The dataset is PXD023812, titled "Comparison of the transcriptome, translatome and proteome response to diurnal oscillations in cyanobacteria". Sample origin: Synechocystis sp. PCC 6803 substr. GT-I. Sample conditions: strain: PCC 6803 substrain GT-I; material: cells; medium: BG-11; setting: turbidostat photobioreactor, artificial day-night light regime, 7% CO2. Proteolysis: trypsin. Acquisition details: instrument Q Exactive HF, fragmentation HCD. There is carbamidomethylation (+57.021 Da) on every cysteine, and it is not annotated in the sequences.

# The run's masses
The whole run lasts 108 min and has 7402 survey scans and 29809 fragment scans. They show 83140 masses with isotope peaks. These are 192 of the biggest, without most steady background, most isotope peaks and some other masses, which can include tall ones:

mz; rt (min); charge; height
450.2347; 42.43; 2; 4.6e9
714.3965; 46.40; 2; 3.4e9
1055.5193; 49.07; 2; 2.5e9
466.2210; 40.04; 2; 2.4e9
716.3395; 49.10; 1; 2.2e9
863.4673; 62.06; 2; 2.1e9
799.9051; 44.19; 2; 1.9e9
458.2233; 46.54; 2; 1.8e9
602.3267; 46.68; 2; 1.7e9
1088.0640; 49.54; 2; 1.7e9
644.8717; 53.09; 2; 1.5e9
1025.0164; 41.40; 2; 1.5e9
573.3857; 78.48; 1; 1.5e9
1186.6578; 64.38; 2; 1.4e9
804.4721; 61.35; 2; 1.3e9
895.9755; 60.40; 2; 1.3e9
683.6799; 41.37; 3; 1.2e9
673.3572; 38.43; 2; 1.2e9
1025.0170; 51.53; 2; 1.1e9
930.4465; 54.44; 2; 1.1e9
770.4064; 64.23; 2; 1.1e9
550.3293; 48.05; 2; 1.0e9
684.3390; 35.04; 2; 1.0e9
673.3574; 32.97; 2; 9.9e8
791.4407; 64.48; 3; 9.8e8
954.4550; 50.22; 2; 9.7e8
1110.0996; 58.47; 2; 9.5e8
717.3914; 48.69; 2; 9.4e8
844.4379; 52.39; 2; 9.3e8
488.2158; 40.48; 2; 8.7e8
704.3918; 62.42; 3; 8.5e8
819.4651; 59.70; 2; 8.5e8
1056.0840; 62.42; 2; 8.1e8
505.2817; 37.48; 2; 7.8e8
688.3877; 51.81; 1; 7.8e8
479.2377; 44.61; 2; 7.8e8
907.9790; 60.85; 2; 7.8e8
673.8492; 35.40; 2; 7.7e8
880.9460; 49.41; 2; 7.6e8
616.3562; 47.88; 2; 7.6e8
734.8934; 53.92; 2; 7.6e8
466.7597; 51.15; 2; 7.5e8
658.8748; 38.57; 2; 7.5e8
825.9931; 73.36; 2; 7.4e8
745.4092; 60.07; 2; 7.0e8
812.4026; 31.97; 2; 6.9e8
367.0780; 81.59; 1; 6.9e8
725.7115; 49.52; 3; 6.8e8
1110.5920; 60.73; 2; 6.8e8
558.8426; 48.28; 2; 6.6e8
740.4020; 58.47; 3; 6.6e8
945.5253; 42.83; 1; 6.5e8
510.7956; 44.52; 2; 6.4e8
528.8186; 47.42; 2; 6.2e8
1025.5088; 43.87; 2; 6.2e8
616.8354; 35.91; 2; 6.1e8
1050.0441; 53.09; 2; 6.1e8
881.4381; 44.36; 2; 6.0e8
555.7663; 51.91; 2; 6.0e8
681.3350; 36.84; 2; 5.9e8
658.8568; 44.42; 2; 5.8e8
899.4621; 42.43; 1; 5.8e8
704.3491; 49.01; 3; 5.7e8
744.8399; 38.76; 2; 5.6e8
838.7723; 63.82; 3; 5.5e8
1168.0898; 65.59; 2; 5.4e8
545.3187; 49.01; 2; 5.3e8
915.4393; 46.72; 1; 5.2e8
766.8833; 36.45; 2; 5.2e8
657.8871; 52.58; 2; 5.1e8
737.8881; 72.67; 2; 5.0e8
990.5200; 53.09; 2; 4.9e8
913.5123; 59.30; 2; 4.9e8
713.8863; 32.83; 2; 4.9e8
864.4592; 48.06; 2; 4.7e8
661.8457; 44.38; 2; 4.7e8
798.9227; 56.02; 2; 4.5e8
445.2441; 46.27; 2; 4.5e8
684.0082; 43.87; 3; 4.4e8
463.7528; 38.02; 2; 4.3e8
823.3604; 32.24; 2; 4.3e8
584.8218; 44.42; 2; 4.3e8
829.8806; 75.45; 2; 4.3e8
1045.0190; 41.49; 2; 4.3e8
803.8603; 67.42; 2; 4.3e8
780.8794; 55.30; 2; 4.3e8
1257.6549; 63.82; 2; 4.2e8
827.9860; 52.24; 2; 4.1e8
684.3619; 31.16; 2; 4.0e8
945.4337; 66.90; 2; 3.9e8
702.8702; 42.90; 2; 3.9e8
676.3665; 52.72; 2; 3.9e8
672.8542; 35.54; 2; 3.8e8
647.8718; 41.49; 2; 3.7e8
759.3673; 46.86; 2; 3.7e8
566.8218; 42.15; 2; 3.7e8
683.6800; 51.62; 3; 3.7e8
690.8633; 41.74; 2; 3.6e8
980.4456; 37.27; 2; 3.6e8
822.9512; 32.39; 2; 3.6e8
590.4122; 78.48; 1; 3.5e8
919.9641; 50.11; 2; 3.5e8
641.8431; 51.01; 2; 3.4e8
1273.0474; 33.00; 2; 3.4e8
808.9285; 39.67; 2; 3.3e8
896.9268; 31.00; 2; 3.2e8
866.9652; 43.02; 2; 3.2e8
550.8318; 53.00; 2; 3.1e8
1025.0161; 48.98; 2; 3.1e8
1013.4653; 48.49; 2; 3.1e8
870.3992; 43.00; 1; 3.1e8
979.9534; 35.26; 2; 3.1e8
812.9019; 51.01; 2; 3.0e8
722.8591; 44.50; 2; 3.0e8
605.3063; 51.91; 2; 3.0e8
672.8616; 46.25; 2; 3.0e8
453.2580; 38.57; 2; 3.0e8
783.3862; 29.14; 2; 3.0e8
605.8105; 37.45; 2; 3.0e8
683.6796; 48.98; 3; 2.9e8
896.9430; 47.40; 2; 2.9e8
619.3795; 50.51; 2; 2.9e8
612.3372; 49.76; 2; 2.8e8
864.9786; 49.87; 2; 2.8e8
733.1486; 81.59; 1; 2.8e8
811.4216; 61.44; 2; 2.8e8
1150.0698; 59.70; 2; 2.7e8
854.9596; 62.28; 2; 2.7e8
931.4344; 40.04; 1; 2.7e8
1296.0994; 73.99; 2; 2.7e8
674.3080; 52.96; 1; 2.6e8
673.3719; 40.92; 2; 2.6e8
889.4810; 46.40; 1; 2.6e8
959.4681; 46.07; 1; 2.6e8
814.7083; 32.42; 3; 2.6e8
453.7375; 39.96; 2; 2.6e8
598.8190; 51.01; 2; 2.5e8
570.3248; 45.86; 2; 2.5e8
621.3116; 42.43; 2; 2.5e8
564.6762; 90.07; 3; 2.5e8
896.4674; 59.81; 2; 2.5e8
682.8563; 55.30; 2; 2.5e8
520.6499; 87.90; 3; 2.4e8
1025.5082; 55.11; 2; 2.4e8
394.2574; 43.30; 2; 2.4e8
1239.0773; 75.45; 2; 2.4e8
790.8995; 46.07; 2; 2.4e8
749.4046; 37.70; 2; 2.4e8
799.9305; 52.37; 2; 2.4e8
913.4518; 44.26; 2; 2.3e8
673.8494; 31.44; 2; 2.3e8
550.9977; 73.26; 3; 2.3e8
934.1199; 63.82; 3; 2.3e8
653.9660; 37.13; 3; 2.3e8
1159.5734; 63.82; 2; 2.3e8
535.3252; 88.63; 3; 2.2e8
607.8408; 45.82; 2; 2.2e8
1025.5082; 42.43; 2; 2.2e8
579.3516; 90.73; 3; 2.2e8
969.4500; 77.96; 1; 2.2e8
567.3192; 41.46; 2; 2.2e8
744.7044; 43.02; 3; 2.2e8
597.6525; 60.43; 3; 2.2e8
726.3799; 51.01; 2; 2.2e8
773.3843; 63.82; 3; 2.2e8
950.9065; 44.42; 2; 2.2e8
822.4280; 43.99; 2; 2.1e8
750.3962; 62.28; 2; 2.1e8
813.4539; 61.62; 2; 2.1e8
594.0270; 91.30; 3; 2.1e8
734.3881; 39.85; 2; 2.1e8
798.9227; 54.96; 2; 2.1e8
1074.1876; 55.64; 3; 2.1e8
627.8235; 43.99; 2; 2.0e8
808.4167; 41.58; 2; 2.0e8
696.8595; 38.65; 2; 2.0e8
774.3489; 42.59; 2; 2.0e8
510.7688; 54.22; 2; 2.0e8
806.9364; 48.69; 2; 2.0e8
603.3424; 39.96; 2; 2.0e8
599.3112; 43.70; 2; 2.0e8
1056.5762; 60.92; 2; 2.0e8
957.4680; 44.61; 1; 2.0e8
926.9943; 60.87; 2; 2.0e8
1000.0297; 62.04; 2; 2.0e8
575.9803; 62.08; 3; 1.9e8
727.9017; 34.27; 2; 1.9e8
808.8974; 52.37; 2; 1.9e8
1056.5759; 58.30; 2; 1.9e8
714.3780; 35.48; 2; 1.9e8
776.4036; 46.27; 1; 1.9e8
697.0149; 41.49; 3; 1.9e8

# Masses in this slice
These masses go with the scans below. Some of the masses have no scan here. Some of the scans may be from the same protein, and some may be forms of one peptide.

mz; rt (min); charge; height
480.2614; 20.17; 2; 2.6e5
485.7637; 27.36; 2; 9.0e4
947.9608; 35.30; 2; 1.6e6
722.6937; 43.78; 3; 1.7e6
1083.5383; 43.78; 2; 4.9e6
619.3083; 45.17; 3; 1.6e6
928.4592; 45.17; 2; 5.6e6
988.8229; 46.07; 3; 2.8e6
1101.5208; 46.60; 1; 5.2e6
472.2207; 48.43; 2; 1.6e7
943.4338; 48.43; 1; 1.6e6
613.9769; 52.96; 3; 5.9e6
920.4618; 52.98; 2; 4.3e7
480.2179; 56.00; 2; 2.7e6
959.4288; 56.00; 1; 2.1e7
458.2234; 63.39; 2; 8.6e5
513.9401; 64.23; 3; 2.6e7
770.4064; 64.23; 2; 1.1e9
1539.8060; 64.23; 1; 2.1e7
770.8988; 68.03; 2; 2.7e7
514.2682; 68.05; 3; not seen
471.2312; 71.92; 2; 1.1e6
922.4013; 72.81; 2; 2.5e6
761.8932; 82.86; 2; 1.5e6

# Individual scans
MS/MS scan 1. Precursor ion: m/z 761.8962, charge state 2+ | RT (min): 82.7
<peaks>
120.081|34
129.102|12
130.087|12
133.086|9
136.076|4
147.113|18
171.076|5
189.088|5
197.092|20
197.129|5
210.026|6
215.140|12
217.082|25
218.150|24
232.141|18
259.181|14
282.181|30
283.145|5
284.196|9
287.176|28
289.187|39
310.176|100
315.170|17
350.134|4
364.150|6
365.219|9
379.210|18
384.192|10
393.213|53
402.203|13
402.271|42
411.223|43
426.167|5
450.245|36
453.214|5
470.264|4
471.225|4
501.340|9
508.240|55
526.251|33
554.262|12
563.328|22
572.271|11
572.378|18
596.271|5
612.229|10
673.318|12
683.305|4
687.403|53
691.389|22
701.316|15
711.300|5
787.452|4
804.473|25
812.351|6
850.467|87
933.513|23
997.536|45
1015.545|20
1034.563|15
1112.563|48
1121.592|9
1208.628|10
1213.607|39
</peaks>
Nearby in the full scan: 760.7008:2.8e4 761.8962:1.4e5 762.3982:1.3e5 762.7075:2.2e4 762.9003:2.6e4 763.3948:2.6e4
Top hit: VN(-nh3)LTDFYDAVLAAK [0.75]
From: Sll0359 protein (sll0359, P74426), if the peptide is right
Labelled peaks:
310.176	b3
850.467	y8
508.240	b5-18
393.213	b4-18
687.403	y7
1112.563	y10
997.536	y9
411.223	b4
402.271	y4
1213.607	y11
289.187	y3
120.081	F immonium
526.251	b5
282.181	a3
217.082	int(TD)
218.150	y2
197.092	b2
572.378	y6
147.113	y1
673.318	b6
130.087	y1-17
215.140	int(LT)
129.102	y1-18
501.340	y5
284.196	int(AVL)
364.150	int(TDF)
197.129	int(LT-18)
189.088	int(TD-28)
426.167	int(DFY)
350.134	int(YDA)
136.076	Y immonium

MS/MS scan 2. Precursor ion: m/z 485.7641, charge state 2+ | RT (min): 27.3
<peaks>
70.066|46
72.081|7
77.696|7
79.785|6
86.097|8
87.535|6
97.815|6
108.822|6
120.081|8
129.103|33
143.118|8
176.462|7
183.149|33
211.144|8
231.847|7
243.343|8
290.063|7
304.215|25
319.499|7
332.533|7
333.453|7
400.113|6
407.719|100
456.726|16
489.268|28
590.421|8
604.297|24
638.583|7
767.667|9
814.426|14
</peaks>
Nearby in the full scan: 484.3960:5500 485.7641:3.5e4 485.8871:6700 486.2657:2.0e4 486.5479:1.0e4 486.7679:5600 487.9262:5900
Top hit: GVPLDPSGTK [0.90]
From: Sll0359 protein (sll0359, P74426)
Labelled peaks:
407.719	y8^2
70.066	P immonium
183.149	int(PL-28)
129.103	a2
489.268	y5
604.297	y6
814.426	y8
86.097	L/I immonium
211.144	int(PL)
72.081	V immonium

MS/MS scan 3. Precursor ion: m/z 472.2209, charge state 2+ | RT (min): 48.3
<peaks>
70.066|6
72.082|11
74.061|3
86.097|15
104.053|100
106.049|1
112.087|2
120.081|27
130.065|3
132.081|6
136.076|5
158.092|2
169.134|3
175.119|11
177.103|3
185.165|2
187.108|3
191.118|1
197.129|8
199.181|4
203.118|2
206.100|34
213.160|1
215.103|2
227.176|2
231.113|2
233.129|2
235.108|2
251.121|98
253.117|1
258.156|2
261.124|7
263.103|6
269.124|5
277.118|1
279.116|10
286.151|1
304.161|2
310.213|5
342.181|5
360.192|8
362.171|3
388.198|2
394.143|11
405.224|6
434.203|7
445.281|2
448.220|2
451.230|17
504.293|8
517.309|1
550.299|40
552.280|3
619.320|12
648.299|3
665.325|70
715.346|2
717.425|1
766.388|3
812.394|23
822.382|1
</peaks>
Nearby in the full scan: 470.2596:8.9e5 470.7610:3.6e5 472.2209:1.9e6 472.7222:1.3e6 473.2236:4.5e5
Top hit: MFDVFT(fo)R [0.90]
From: C-phycocyanin beta subunit (cpcB, Q54714)
Labelled peaks:
104.053	M immonium
251.121	a2
665.325	y5
550.299	y4
120.081	F immonium
812.394	y6
451.230	y3
72.082	V immonium
394.143	b3
175.119	y1
279.116	b2
434.203	y3-17
263.103	int(FD)
362.171	int(FDV)
187.108	int(DV-28)
648.299	y5-17
215.103	int(DV)
235.108	int(FD-28)
304.161	y2
158.092	y1-17
112.087	R-17 immonium
286.151	y2-18
277.118	int(FT(fo))

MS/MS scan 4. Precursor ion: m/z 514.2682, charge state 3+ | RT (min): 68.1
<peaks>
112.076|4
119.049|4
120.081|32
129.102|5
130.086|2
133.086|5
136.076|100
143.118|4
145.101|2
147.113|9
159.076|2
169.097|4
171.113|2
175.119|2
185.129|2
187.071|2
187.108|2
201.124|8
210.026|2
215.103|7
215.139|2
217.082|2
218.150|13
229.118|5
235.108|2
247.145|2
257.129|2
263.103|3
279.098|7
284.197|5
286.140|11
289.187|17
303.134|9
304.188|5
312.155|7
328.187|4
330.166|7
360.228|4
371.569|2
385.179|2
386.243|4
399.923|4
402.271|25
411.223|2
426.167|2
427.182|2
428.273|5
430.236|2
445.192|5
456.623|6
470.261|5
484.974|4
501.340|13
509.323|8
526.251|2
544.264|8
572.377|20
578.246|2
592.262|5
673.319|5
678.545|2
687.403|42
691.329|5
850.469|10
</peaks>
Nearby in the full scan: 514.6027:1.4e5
Top hit: VN(deam)LTDFYDAVLAAK [0.98]
From: Sll0359 protein (sll0359, P74426)
Labelled peaks:
136.076	Y immonium
687.403	y7
120.081	F immonium
402.271	y4
572.377	y6
289.187	y3
501.340	y5
218.150	y2
286.140	int(DAV)
850.469	y8
147.113	y1
544.264	b5
201.124	y2-17
279.098	int(YD)
215.103	b2
312.155	int(N(deam)LT-18)
330.166	int(N(deam)LT)
445.192	int(N(deam)LTD)
691.329	b6
229.118	int(N(deam)L)
129.102	y1-18
673.319	b6-18
284.197	int(AVL)
328.187	b3
143.118	int(AV-28)
263.103	int(DF)
187.071	int(DA)
159.076	int(DA-28)
187.108	a2
171.113	int(AV)
215.139	int(LT)
130.086	y1-17
185.129	int(LA)
217.082	int(TD)
235.108	int(DF-28)
526.251	b5-18
411.223	b4-18
426.167	int(DFY)

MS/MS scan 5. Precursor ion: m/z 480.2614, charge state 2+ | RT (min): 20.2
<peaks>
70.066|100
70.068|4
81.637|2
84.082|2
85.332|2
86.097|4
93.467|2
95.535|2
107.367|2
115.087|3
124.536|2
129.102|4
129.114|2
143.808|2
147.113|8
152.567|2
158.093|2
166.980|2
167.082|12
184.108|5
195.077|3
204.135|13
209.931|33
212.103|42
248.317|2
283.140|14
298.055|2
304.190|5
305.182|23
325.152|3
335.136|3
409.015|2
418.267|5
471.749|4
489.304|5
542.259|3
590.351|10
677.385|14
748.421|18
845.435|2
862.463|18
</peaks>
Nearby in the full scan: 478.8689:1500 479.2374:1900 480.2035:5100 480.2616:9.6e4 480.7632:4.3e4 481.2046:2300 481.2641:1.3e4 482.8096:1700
Top hit: PNASTALTGK [0.99]
From: Sll0359 protein (sll0359, P74426)
Labelled peaks:
70.066	P immonium
212.103	b2
305.182	y3
748.421	y8
862.463	y9
677.385	y7
283.140	b3
204.135	y2
590.351	y6
147.113	y1
489.304	y5
184.108	a2
418.267	y4
86.097	L/I immonium
471.749	prec-17^2
129.102	y1-18
542.259	b6
195.077	b2-17
84.082	K-17 immonium
845.435	y9-17

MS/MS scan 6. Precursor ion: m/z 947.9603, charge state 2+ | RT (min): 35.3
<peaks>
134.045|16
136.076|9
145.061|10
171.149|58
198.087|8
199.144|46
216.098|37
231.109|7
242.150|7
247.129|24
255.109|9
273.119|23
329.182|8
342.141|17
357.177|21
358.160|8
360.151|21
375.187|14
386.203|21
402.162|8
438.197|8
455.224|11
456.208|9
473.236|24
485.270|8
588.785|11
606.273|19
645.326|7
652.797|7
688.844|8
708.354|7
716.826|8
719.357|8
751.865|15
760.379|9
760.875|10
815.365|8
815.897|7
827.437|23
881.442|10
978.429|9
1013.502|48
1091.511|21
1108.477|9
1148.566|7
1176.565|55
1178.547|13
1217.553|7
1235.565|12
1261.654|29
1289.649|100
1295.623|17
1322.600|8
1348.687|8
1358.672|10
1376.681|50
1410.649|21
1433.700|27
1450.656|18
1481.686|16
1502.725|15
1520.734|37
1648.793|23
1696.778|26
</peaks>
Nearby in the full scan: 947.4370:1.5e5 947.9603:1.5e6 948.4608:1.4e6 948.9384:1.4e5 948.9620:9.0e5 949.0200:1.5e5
Top hit: VVSQADARGEYLSGSQLD [0.99]
From: C-phycocyanin beta subunit (cpcB, Q54714)
Labelled peaks:
1289.649	b12
171.149	a2
1176.565	b11
1376.681	b13
1013.502	b10
199.144	b2
216.098	int(SQ)
1520.734	b15
1261.654	a12
1433.700	b14
1696.778	y16
247.129	y2
827.437	b8
1648.793	b16
273.119	int(GSQ)
386.203	int(VSQA)
360.151	int(SGSQ)
1410.649	y13
357.177	y3-18
606.273	y6
1295.623	y12
134.045	y1
1481.686	y14
1502.725	b15-18
751.865	b15-18^2
375.187	y3
588.785	b11^2
760.875	b15^2
881.442	b17^2
1358.672	b13-18
145.061	int(SG)
136.076	Y immonium
255.109	int(GSQ-18)
329.182	int(SQL)
719.357	y7
358.160	y3-17
198.087	int(SQ-18)
688.844	b13^2
485.270	b5
402.162	int(SQAD)
1348.687	a13
242.150	int(QL)
708.354	b14-18^2
1148.566	a11
645.326	b12^2
815.897	b16-18^2

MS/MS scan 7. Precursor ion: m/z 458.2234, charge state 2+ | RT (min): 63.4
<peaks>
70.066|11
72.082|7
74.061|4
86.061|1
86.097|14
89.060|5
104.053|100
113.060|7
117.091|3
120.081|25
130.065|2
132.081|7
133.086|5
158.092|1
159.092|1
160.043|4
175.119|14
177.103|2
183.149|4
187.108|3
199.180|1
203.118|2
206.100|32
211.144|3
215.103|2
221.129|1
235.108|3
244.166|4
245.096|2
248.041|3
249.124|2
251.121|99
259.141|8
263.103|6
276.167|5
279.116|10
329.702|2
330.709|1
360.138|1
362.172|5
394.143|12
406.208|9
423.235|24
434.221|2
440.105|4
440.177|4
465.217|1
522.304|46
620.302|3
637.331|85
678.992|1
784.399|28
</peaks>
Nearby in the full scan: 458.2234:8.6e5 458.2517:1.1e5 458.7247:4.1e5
Compared with scan 3, the neutral mass is about 27.99 Da lighter. Shared peaks include that scan's b2, b3 and y1. Shifted by that mass: scan 3's y2 to 276.167, y3 to 423.235, y4 to 522.304, y5 to 637.331, y6 to 784.399.
Top hit: MFDVFTR [0.99]
From: C-phycocyanin beta subunit (cpcB, Q54714)
Labelled peaks:
104.053	M immonium
251.121	a2
637.331	y5
522.304	y4
784.399	y6
120.081	F immonium
423.235	y3
175.119	y1
394.143	b3
279.116	b2
406.208	y3-17
259.141	y2-17
72.082	V immonium
263.103	int(FD)
276.167	y2
362.172	int(FDV)
74.061	T immonium
235.108	int(FD-28)
187.108	int(DV-28)
620.302	y5-17
249.124	int(FT)
215.103	int(DV)
221.129	int(FT-28)
158.092	y1-17

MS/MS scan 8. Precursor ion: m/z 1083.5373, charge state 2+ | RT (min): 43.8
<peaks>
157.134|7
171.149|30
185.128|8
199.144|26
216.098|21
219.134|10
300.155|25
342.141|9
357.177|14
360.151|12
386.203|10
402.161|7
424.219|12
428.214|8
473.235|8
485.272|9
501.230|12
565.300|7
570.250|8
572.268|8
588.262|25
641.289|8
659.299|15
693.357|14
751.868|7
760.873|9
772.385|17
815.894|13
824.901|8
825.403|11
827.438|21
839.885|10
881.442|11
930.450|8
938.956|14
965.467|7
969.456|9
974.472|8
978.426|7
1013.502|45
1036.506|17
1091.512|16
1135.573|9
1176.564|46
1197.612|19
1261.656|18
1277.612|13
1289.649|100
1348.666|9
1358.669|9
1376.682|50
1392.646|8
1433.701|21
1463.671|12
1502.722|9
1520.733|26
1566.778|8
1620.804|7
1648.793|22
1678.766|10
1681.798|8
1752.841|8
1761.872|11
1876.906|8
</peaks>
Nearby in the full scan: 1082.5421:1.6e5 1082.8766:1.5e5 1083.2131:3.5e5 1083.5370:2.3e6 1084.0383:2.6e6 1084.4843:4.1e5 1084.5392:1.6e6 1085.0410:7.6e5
Against scan 6, the neutral mass is about 271.15 Da heavier. The peaks in common include scan 6's b11, b12, b13, b14, b15, b15^2, b16 and b17^2. Moved by the same mass: that scan's y12 to 1566.778 (y15 here), y13 to 1681.798 (y16 here), y14 to 1752.841 (y17 here).
Top hit: VVSQADARGEYLSGSQLDALS [0.99]
From: C-phycocyanin beta subunit (cpcB, Q54714)
Labelled peaks:
1289.649	b12
1376.682	b13
1176.564	b11
1013.502	b10
171.149	a2
199.144	b2
1520.733	b15
300.155	int(LDA)
1648.793	b16
827.438	b8
216.098	int(SQ)
1433.701	b14
1261.656	a12
772.385	y8-18
938.956	b18^2
357.177	int(QLD)
815.894	b16-18^2
360.151	int(SGSQ)
881.442	b17^2
825.403	b16^2+i
1761.872	b17
219.134	y2
386.203	int(VSQA)
1135.573	y11-18
760.873	b15^2
1358.669	b13-18
485.272	b5
1502.722	b15-18
930.450	b18-17^2
1876.906	b18
824.901	b16^2
185.128	int(AL)
974.472	b19^2
1681.798	y16
1566.778	y15
1752.841	y17
428.214	int(QLDA)
751.868	b15-18^2
157.134	int(AL-28)
1620.804	a16
402.161	int(SQAD)
965.467	b19-18^2

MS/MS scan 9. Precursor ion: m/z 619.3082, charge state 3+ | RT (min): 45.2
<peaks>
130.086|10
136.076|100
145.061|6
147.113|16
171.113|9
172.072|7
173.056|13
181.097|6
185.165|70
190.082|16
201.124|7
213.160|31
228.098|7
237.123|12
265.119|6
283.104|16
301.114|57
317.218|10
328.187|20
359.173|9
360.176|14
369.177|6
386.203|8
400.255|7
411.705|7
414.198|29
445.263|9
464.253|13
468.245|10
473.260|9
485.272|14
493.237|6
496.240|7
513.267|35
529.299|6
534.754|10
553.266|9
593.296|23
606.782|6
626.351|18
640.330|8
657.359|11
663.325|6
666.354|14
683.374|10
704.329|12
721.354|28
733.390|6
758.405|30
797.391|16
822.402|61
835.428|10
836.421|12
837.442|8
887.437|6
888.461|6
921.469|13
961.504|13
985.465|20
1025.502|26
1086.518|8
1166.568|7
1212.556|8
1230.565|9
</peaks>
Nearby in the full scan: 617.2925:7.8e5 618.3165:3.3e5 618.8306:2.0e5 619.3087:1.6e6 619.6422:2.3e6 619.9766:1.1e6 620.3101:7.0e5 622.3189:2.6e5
Top hit: N(deam)GQIVIGSTYTQEM(ox)GLK [0.90]; alternatively NGQ(deam)IVIGSTYTQEM(ox)GLK [0.05]
From: Sll0359 protein (sll0359, P74426)
Labelled peaks (first sequence):
136.076	Y immonium
185.165	int(IV-28)
822.402	y7
301.114	b3
513.267	b5
213.160	int(IV)
758.405	y7-64
414.198	b4
721.354	y6
593.296	y5
985.465	y8
626.351	b6
283.104	b3-18
147.113	y1
485.272	a5
464.253	y4
173.056	b2
921.469	y8-64
704.329	y6-17
237.123	int(TY-28)
657.359	y6-64
317.218	y3
130.086	y1-17
534.754	y9-18^2
683.374	b7
171.113	int(IG)
1230.565	y11
386.203	a4
1086.518	y9
1212.556	y11-18
1166.568	y11-64
411.705	y7^2
496.240	b5-17
400.255	y4-64
265.119	int(TY)
606.782	y11-18^2
493.237	y8^2
663.325	y12-18^2
145.061	a2
529.299	y5-64

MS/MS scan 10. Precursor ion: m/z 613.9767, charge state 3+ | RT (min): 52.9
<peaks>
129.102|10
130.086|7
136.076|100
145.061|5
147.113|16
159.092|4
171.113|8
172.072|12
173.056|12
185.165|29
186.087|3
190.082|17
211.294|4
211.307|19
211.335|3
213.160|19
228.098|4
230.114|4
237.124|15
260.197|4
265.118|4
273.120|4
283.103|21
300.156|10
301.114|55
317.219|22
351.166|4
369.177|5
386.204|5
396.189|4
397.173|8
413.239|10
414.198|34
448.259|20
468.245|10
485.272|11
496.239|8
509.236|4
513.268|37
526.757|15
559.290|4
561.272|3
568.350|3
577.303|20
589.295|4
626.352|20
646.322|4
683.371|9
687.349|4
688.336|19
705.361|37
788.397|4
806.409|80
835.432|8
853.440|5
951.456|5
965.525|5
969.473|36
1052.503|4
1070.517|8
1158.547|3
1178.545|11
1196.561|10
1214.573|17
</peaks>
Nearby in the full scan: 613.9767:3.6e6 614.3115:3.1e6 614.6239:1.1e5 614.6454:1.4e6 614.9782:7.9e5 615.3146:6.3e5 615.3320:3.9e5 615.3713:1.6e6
Relative to scan 9, the neutral mass is about 15.99 Da lighter. Shared peaks include scan 9's b2, b3, b4, b5, b6, b7, y1 and y3. Shifted by that mass: scan 9's y4 to 448.259, y5 to 577.303, y6 to 705.361, y7 to 806.409, y8 to 969.473.
Top hit: N(deam)GQIVIGSTYTQEMGLK [0.95]
From: Sll0359 protein (sll0359, P74426)
Labelled peaks:
136.076	Y immonium
806.409	y7
301.114	b3
705.361	y6
513.268	b5
969.473	y8
414.198	b4
185.165	int(IV-28)
317.219	y3
283.103	b3-18
626.352	b6
448.259	y4
577.303	y5
688.336	y6-17
213.160	int(IV)
1214.573	y11
147.113	y1
237.124	int(TY-28)
526.757	y9-18^2
173.056	b2
485.272	a5
129.102	y1-18
1196.561	y11-18
683.371	b7
496.239	b5-17
1070.517	y9
171.113	int(IG)
397.173	b4-17
130.086	y1-17
853.440	b9-18
145.061	a2
951.456	y8-18
386.204	a4
260.197	y2
1052.503	y9-18
230.114	int(TQ)
687.349	y6-18
788.397	y7-18
273.120	a3
265.118	int(TY)
396.189	b4-18
559.290	y5-18
186.087	int(GQ)

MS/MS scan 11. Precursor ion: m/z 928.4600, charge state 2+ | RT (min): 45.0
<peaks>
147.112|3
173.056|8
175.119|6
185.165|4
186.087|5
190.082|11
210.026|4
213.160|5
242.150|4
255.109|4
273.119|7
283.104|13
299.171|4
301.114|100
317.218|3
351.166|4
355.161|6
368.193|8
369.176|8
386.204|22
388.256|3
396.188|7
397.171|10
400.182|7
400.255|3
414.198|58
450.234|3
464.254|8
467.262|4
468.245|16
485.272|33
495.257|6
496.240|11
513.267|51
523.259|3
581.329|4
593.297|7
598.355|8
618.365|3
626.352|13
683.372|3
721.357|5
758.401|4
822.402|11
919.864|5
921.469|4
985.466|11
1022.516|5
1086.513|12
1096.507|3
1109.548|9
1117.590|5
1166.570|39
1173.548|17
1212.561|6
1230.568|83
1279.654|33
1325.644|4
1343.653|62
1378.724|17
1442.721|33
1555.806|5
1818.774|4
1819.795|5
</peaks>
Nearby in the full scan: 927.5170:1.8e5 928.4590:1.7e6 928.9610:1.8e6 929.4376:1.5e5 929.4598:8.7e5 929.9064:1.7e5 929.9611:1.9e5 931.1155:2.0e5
The same neutral mass as scan 9, at another charge and at about the same time. Shared peaks include that scan's y3, y4, y5, y6, y7, y8, y9 and y11.
Top hit: N(deam)GQIVIGSTYTQEM(ox)GLK [0.95]
From: Sll0359 protein (sll0359, P74426)
Labelled peaks:
301.114	b3
1230.568	y11
1343.653	y12
414.198	b4
513.267	b5
1166.570	y11-64
1279.654	y12-64
1442.721	y13
485.272	a5
386.204	a4
1173.548	y10
1378.724	y13-64
283.104	b3-18
626.352	b6
1086.513	y9
822.402	y7
985.466	y8
496.240	b5-17
397.171	b4-17
1109.548	y10-64
173.056	b2
464.254	y4
598.355	a6
396.188	b4-18
593.297	y5
273.119	a3
1212.561	y11-18
495.257	b5-18
1022.516	y9-64
213.160	int(IV)
721.357	y6
186.087	int(GQ)
1555.806	y14
1325.644	y12-18
242.150	int(QI)
758.401	y7-64
921.469	y8-64
185.165	int(IV-28)
299.171	int(GQI)
317.218	y3
400.255	y4-64
683.372	b7
147.112	y1

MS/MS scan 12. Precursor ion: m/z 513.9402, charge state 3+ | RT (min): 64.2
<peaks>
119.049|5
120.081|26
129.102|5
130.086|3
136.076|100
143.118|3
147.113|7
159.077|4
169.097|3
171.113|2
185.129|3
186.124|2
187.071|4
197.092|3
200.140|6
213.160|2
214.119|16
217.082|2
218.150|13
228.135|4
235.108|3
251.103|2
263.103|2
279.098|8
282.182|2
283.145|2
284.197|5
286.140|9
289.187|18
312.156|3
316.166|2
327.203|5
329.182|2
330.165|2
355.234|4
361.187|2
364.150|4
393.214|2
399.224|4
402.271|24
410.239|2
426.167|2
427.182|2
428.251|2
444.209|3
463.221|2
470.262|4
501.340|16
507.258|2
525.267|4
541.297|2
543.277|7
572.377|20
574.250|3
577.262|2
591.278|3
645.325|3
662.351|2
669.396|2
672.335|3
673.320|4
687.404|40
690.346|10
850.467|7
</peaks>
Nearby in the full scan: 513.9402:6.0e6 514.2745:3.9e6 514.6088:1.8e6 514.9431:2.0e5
Against scan 4, the neutral mass is about 0.98 Da lighter. Shared peaks include that scan's y1, y2, y3, y4, y5, y6, y7 and y8. Moved by the same mass: that scan's b2 to 214.119, b3 to 327.203, b5 to 543.277, b6 to 690.346.
Top hit: VNLTDFYDAVLAAK [0.99]
From: Sll0359 protein (sll0359, P74426)
Labelled peaks:
136.076	Y immonium
687.404	y7
120.081	F immonium
402.271	y4
572.377	y6
289.187	y3
214.119	b2
501.340	y5
218.150	y2
690.346	b6
286.140	int(DAV)
279.098	int(YD)
147.113	y1
850.467	y8
543.277	b5
200.140	y2-18
327.203	b3
129.102	y1-18
284.197	int(AVL)
187.071	int(DA)
673.320	b6-17
228.135	int(NL)
399.224	int(DAVL)
525.267	b5-18
364.150	int(TDF)
355.234	int(AVLA)
159.077	int(DA-28)
312.156	int(LTD-18)
672.335	b6-18
444.209	int(NLTD)
235.108	int(DF-28)
143.118	int(AV-28)
185.129	int(LA)
130.086	y1-17
197.092	b2-17
428.251	b4
213.160	int(VL)
329.182	int(NLT)
662.351	a6
330.165	int(LTD)
426.167	int(DFY)
410.239	b4-18
263.103	int(DF)
171.113	int(AV)
217.082	int(TD)
669.396	y7-18
186.124	a2
251.103	int(YD-28)

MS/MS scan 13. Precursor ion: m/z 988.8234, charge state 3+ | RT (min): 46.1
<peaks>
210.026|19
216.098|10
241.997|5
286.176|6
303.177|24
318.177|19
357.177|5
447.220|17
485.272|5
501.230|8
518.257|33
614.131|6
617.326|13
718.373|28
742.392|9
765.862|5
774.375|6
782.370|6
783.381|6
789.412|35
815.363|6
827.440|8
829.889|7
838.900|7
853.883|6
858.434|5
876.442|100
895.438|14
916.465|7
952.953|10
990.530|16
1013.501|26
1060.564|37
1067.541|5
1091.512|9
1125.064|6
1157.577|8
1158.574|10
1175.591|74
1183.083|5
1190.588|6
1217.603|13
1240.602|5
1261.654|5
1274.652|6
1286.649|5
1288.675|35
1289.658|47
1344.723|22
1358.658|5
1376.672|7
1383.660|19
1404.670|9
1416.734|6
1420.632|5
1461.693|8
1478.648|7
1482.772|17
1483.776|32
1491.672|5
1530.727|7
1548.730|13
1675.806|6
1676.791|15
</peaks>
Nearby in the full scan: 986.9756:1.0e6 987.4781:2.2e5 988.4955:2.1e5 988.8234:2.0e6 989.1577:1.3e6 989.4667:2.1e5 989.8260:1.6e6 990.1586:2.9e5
Relative to scan 8, this peptide measures about 798.39 Da heavier. Recurring here: that scan's b5, b8, b10 and b12.
Top hit: VVSQADARGEYLS(fo)GSQLDALSATVAEGNK [0.70]; alternatively VVSQADARGEYLSGS(fo)QLDALSATVAEGNK [0.15]
From: C-phycocyanin beta subunit (cpcB, Q54714)
Labelled peaks (first sequence):
876.442	y9
1175.591	y12
1289.658	b12
1060.564	y11
789.412	y8
1288.675	y13
518.257	y5
718.373	y7
1013.501	b10
1383.660	y27^2
318.177	y3
447.220	y4
1676.791	b16
895.438	b17^2
1548.730	b15
617.326	y6
216.098	int(SQ)
1158.574	y12-18+i
952.953	b18^2
1404.670	b13
827.440	b8
501.230	y5-17
1461.693	b14
1157.577	y12-18
829.889	b16-18^2
838.900	b16^2
1530.727	b15-18
1376.672	a13
1675.806	y17
286.176	b3
1416.734	y14
858.434	y9-18
357.177	int(QLD)
1261.654	a12
1183.083	y23^2
485.272	b5
1240.602	y24^2
765.862	b15-18^2

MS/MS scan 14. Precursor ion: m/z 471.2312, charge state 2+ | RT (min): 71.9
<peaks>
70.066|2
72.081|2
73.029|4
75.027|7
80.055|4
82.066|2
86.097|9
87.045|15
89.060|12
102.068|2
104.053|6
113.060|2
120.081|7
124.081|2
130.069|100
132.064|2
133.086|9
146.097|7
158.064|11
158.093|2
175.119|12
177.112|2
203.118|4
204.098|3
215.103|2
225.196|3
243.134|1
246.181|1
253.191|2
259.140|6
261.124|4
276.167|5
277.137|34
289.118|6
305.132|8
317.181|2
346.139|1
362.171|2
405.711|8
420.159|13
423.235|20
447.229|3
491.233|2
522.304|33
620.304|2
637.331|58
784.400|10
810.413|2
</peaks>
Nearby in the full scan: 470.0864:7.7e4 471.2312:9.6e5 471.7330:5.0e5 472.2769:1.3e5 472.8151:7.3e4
Relative to scan 7, the neutral mass is about 26.02 Da heavier. The peaks in common include scan 7's y1, y2, y3, y4, y5 and y6. Moved by the same mass: that scan's b2 to 305.132, b3 to 420.159.
Top hit: (+26)-MFDVFTR [0.85]
From: C-phycocyanin beta subunit (cpcB, Q54714)
Labelled peaks:
130.069	a1
637.331	y5
277.137	a2
522.304	y4
423.235	y3
420.159	b3
175.119	y1
158.064	b1
784.400	y6
305.132	b2
120.081	F immonium
259.140	y2-17
104.053	M immonium
276.167	y2
158.093	y1-17
362.171	int(FDV)
620.304	y5-17
72.081	V immonium
215.103	int(DV)

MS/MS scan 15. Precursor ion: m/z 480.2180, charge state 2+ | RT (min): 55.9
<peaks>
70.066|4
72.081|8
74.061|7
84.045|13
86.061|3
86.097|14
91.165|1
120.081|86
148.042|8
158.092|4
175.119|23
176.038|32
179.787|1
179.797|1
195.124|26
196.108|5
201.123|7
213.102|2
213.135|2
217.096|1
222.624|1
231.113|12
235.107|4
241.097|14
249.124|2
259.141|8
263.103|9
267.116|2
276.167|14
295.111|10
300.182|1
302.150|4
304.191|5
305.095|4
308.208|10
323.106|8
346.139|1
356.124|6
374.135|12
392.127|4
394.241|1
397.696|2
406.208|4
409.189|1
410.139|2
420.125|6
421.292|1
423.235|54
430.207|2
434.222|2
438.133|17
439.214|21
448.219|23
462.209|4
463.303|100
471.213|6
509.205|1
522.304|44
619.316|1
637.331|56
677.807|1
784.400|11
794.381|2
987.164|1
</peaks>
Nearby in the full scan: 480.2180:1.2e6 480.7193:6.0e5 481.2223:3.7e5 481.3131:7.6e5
Relative to scan 7, the neutral mass is about 43.99 Da heavier. Recurring here: scan 7's y1, y2, y3, y4, y5 and y6. Moved by the same mass: that scan's b2 to 323.106, b3 to 438.133.
Top hit: (fo)-M(ox)FDVFTR [0.90]
From: C-phycocyanin beta subunit (cpcB, Q54714)
Labelled peaks:
120.081	F immonium
637.331	y5
423.235	y3
522.304	y4
176.038	b1
175.119	y1
448.219	prec-64^2
438.133	b3
276.167	y2
231.113	int(FT-18)
374.135	b3-64
784.400	y6
295.111	a2
263.103	int(FD)
148.042	a1
323.106	b2
72.081	V immonium
259.141	y2-17
74.061	T immonium
471.213	prec-18^2
420.125	b3-18
235.107	int(FD-28)
305.095	b2-18
406.208	y3-17
158.092	y1-17
410.139	a3
249.124	int(FT)
619.316	y5-18

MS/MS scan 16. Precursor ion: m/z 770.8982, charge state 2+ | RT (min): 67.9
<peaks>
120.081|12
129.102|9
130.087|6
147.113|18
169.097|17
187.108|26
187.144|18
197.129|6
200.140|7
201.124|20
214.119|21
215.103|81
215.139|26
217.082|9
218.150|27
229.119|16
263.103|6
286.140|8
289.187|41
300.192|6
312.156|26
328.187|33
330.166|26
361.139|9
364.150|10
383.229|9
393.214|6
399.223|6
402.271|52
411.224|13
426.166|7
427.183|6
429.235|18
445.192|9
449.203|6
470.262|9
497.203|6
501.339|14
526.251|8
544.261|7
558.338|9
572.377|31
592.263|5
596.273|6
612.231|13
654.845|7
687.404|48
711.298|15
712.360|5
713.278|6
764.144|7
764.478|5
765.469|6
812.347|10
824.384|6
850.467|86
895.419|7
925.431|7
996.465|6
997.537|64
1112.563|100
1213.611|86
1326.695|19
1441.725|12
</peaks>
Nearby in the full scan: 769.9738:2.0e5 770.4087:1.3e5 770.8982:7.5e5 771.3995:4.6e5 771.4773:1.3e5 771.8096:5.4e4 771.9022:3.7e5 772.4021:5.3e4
Same neutral mass as scan 4, in a different charge state and at about the same time. Recurring here: scan 4's y1, y2, y3, y4, y5, y6, y7 and y8.
Top hit: VN(deam)LTDFYDAVLAAK [0.98]
From: Sll0359 protein (sll0359, P74426)
Labelled peaks:
1112.563	y10
1213.611	y11
850.467	y8
215.103	b2
997.537	y9
402.271	y4
687.404	y7
289.187	y3
328.187	b3
572.377	y6
218.150	y2
187.108	a2
330.166	int(N(deam)LT)
215.139	int(LT)
312.156	int(N(deam)LT-18)
201.124	y2-17
1326.695	y12
187.144	int(LT-28)
429.235	b4
147.113	y1
229.119	int(N(deam)L)
501.339	y5
411.224	b4-18
1441.725	y13
120.081	F immonium
364.150	int(TDF)
129.102	y1-18
445.192	int(N(deam)LTD)
217.082	int(TD)
286.140	int(DAV)
526.251	b5-18
544.261	b5
654.845	y12-18^2
426.166	int(DFY)
200.140	y2-18
197.129	int(LT-18)
497.203	int(FYDA)
449.203	int(YDAV)
300.192	a3
263.103	int(DF)
399.223	int(DAVL)
130.087	y1-17
712.360	y13-18^2

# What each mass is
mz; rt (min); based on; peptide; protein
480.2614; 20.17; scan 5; PNASTALTGK; Sll0359 protein (P74426)
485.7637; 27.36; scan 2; GVPLDPSGTK; Sll0359 protein (P74426)
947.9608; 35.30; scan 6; VVSQADARGEYLSGSQLD; cpcB
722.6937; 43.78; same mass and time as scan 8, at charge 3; VVSQADARGEYLSGSQLDALS; cpcB
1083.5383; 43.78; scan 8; VVSQADARGEYLSGSQLDALS; cpcB
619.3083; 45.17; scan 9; N(deam)GQIVIGSTYTQEM(ox)GLK (site uncertain); Sll0359 protein (P74426)
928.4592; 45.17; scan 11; N(deam)GQIVIGSTYTQEM(ox)GLK; Sll0359 protein (P74426)
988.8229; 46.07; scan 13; VVSQADARGEYLS(fo)GSQLDALSATVAEGNK (site uncertain); cpcB
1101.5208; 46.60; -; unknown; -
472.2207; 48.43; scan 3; MFDVFT(fo)R; cpcB
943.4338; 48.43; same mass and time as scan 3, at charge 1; MFDVFT(fo)R; cpcB
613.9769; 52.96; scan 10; N(deam)GQIVIGSTYTQEMGLK; Sll0359 protein (P74426)
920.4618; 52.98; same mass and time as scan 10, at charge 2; N(deam)GQIVIGSTYTQEMGLK; Sll0359 protein (P74426)
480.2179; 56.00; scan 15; (fo)-M(ox)FDVFTR; cpcB
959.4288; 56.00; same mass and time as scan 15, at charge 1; (fo)-M(ox)FDVFTR; cpcB
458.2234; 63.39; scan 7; MFDVFTR; cpcB
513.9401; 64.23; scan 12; VNLTDFYDAVLAAK; Sll0359 protein (P74426)
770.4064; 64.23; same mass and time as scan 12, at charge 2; VNLTDFYDAVLAAK; Sll0359 protein (P74426)
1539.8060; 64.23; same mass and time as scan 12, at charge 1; VNLTDFYDAVLAAK; Sll0359 protein (P74426)
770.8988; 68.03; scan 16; VN(deam)LTDFYDAVLAAK; Sll0359 protein (P74426)
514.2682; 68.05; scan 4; VN(deam)LTDFYDAVLAAK; Sll0359 protein (P74426)
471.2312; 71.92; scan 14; (+26)-MFDVFTR; cpcB
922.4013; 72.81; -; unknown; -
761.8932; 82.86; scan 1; VN(-nh3)LTDFYDAVLAAK (uncertain); Sll0359 protein (P74426), if the peptide is right

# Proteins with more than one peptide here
- Scans 2, 4, 5, 9, 10, 11, 12 and 16: 4 peptides of Sll0359 protein (sll0359, P74426). These scans cover residues 29-38, 72-95 and 111-127 of its 155 residues. Scan 1 may belong here too.
- Scans 3, 6, 7, 8, 13, 14 and 15: 4 peptides of C-phycocyanin beta subunit (cpcB, Q54714). These scans cover residues 1-36 of its 172 residues.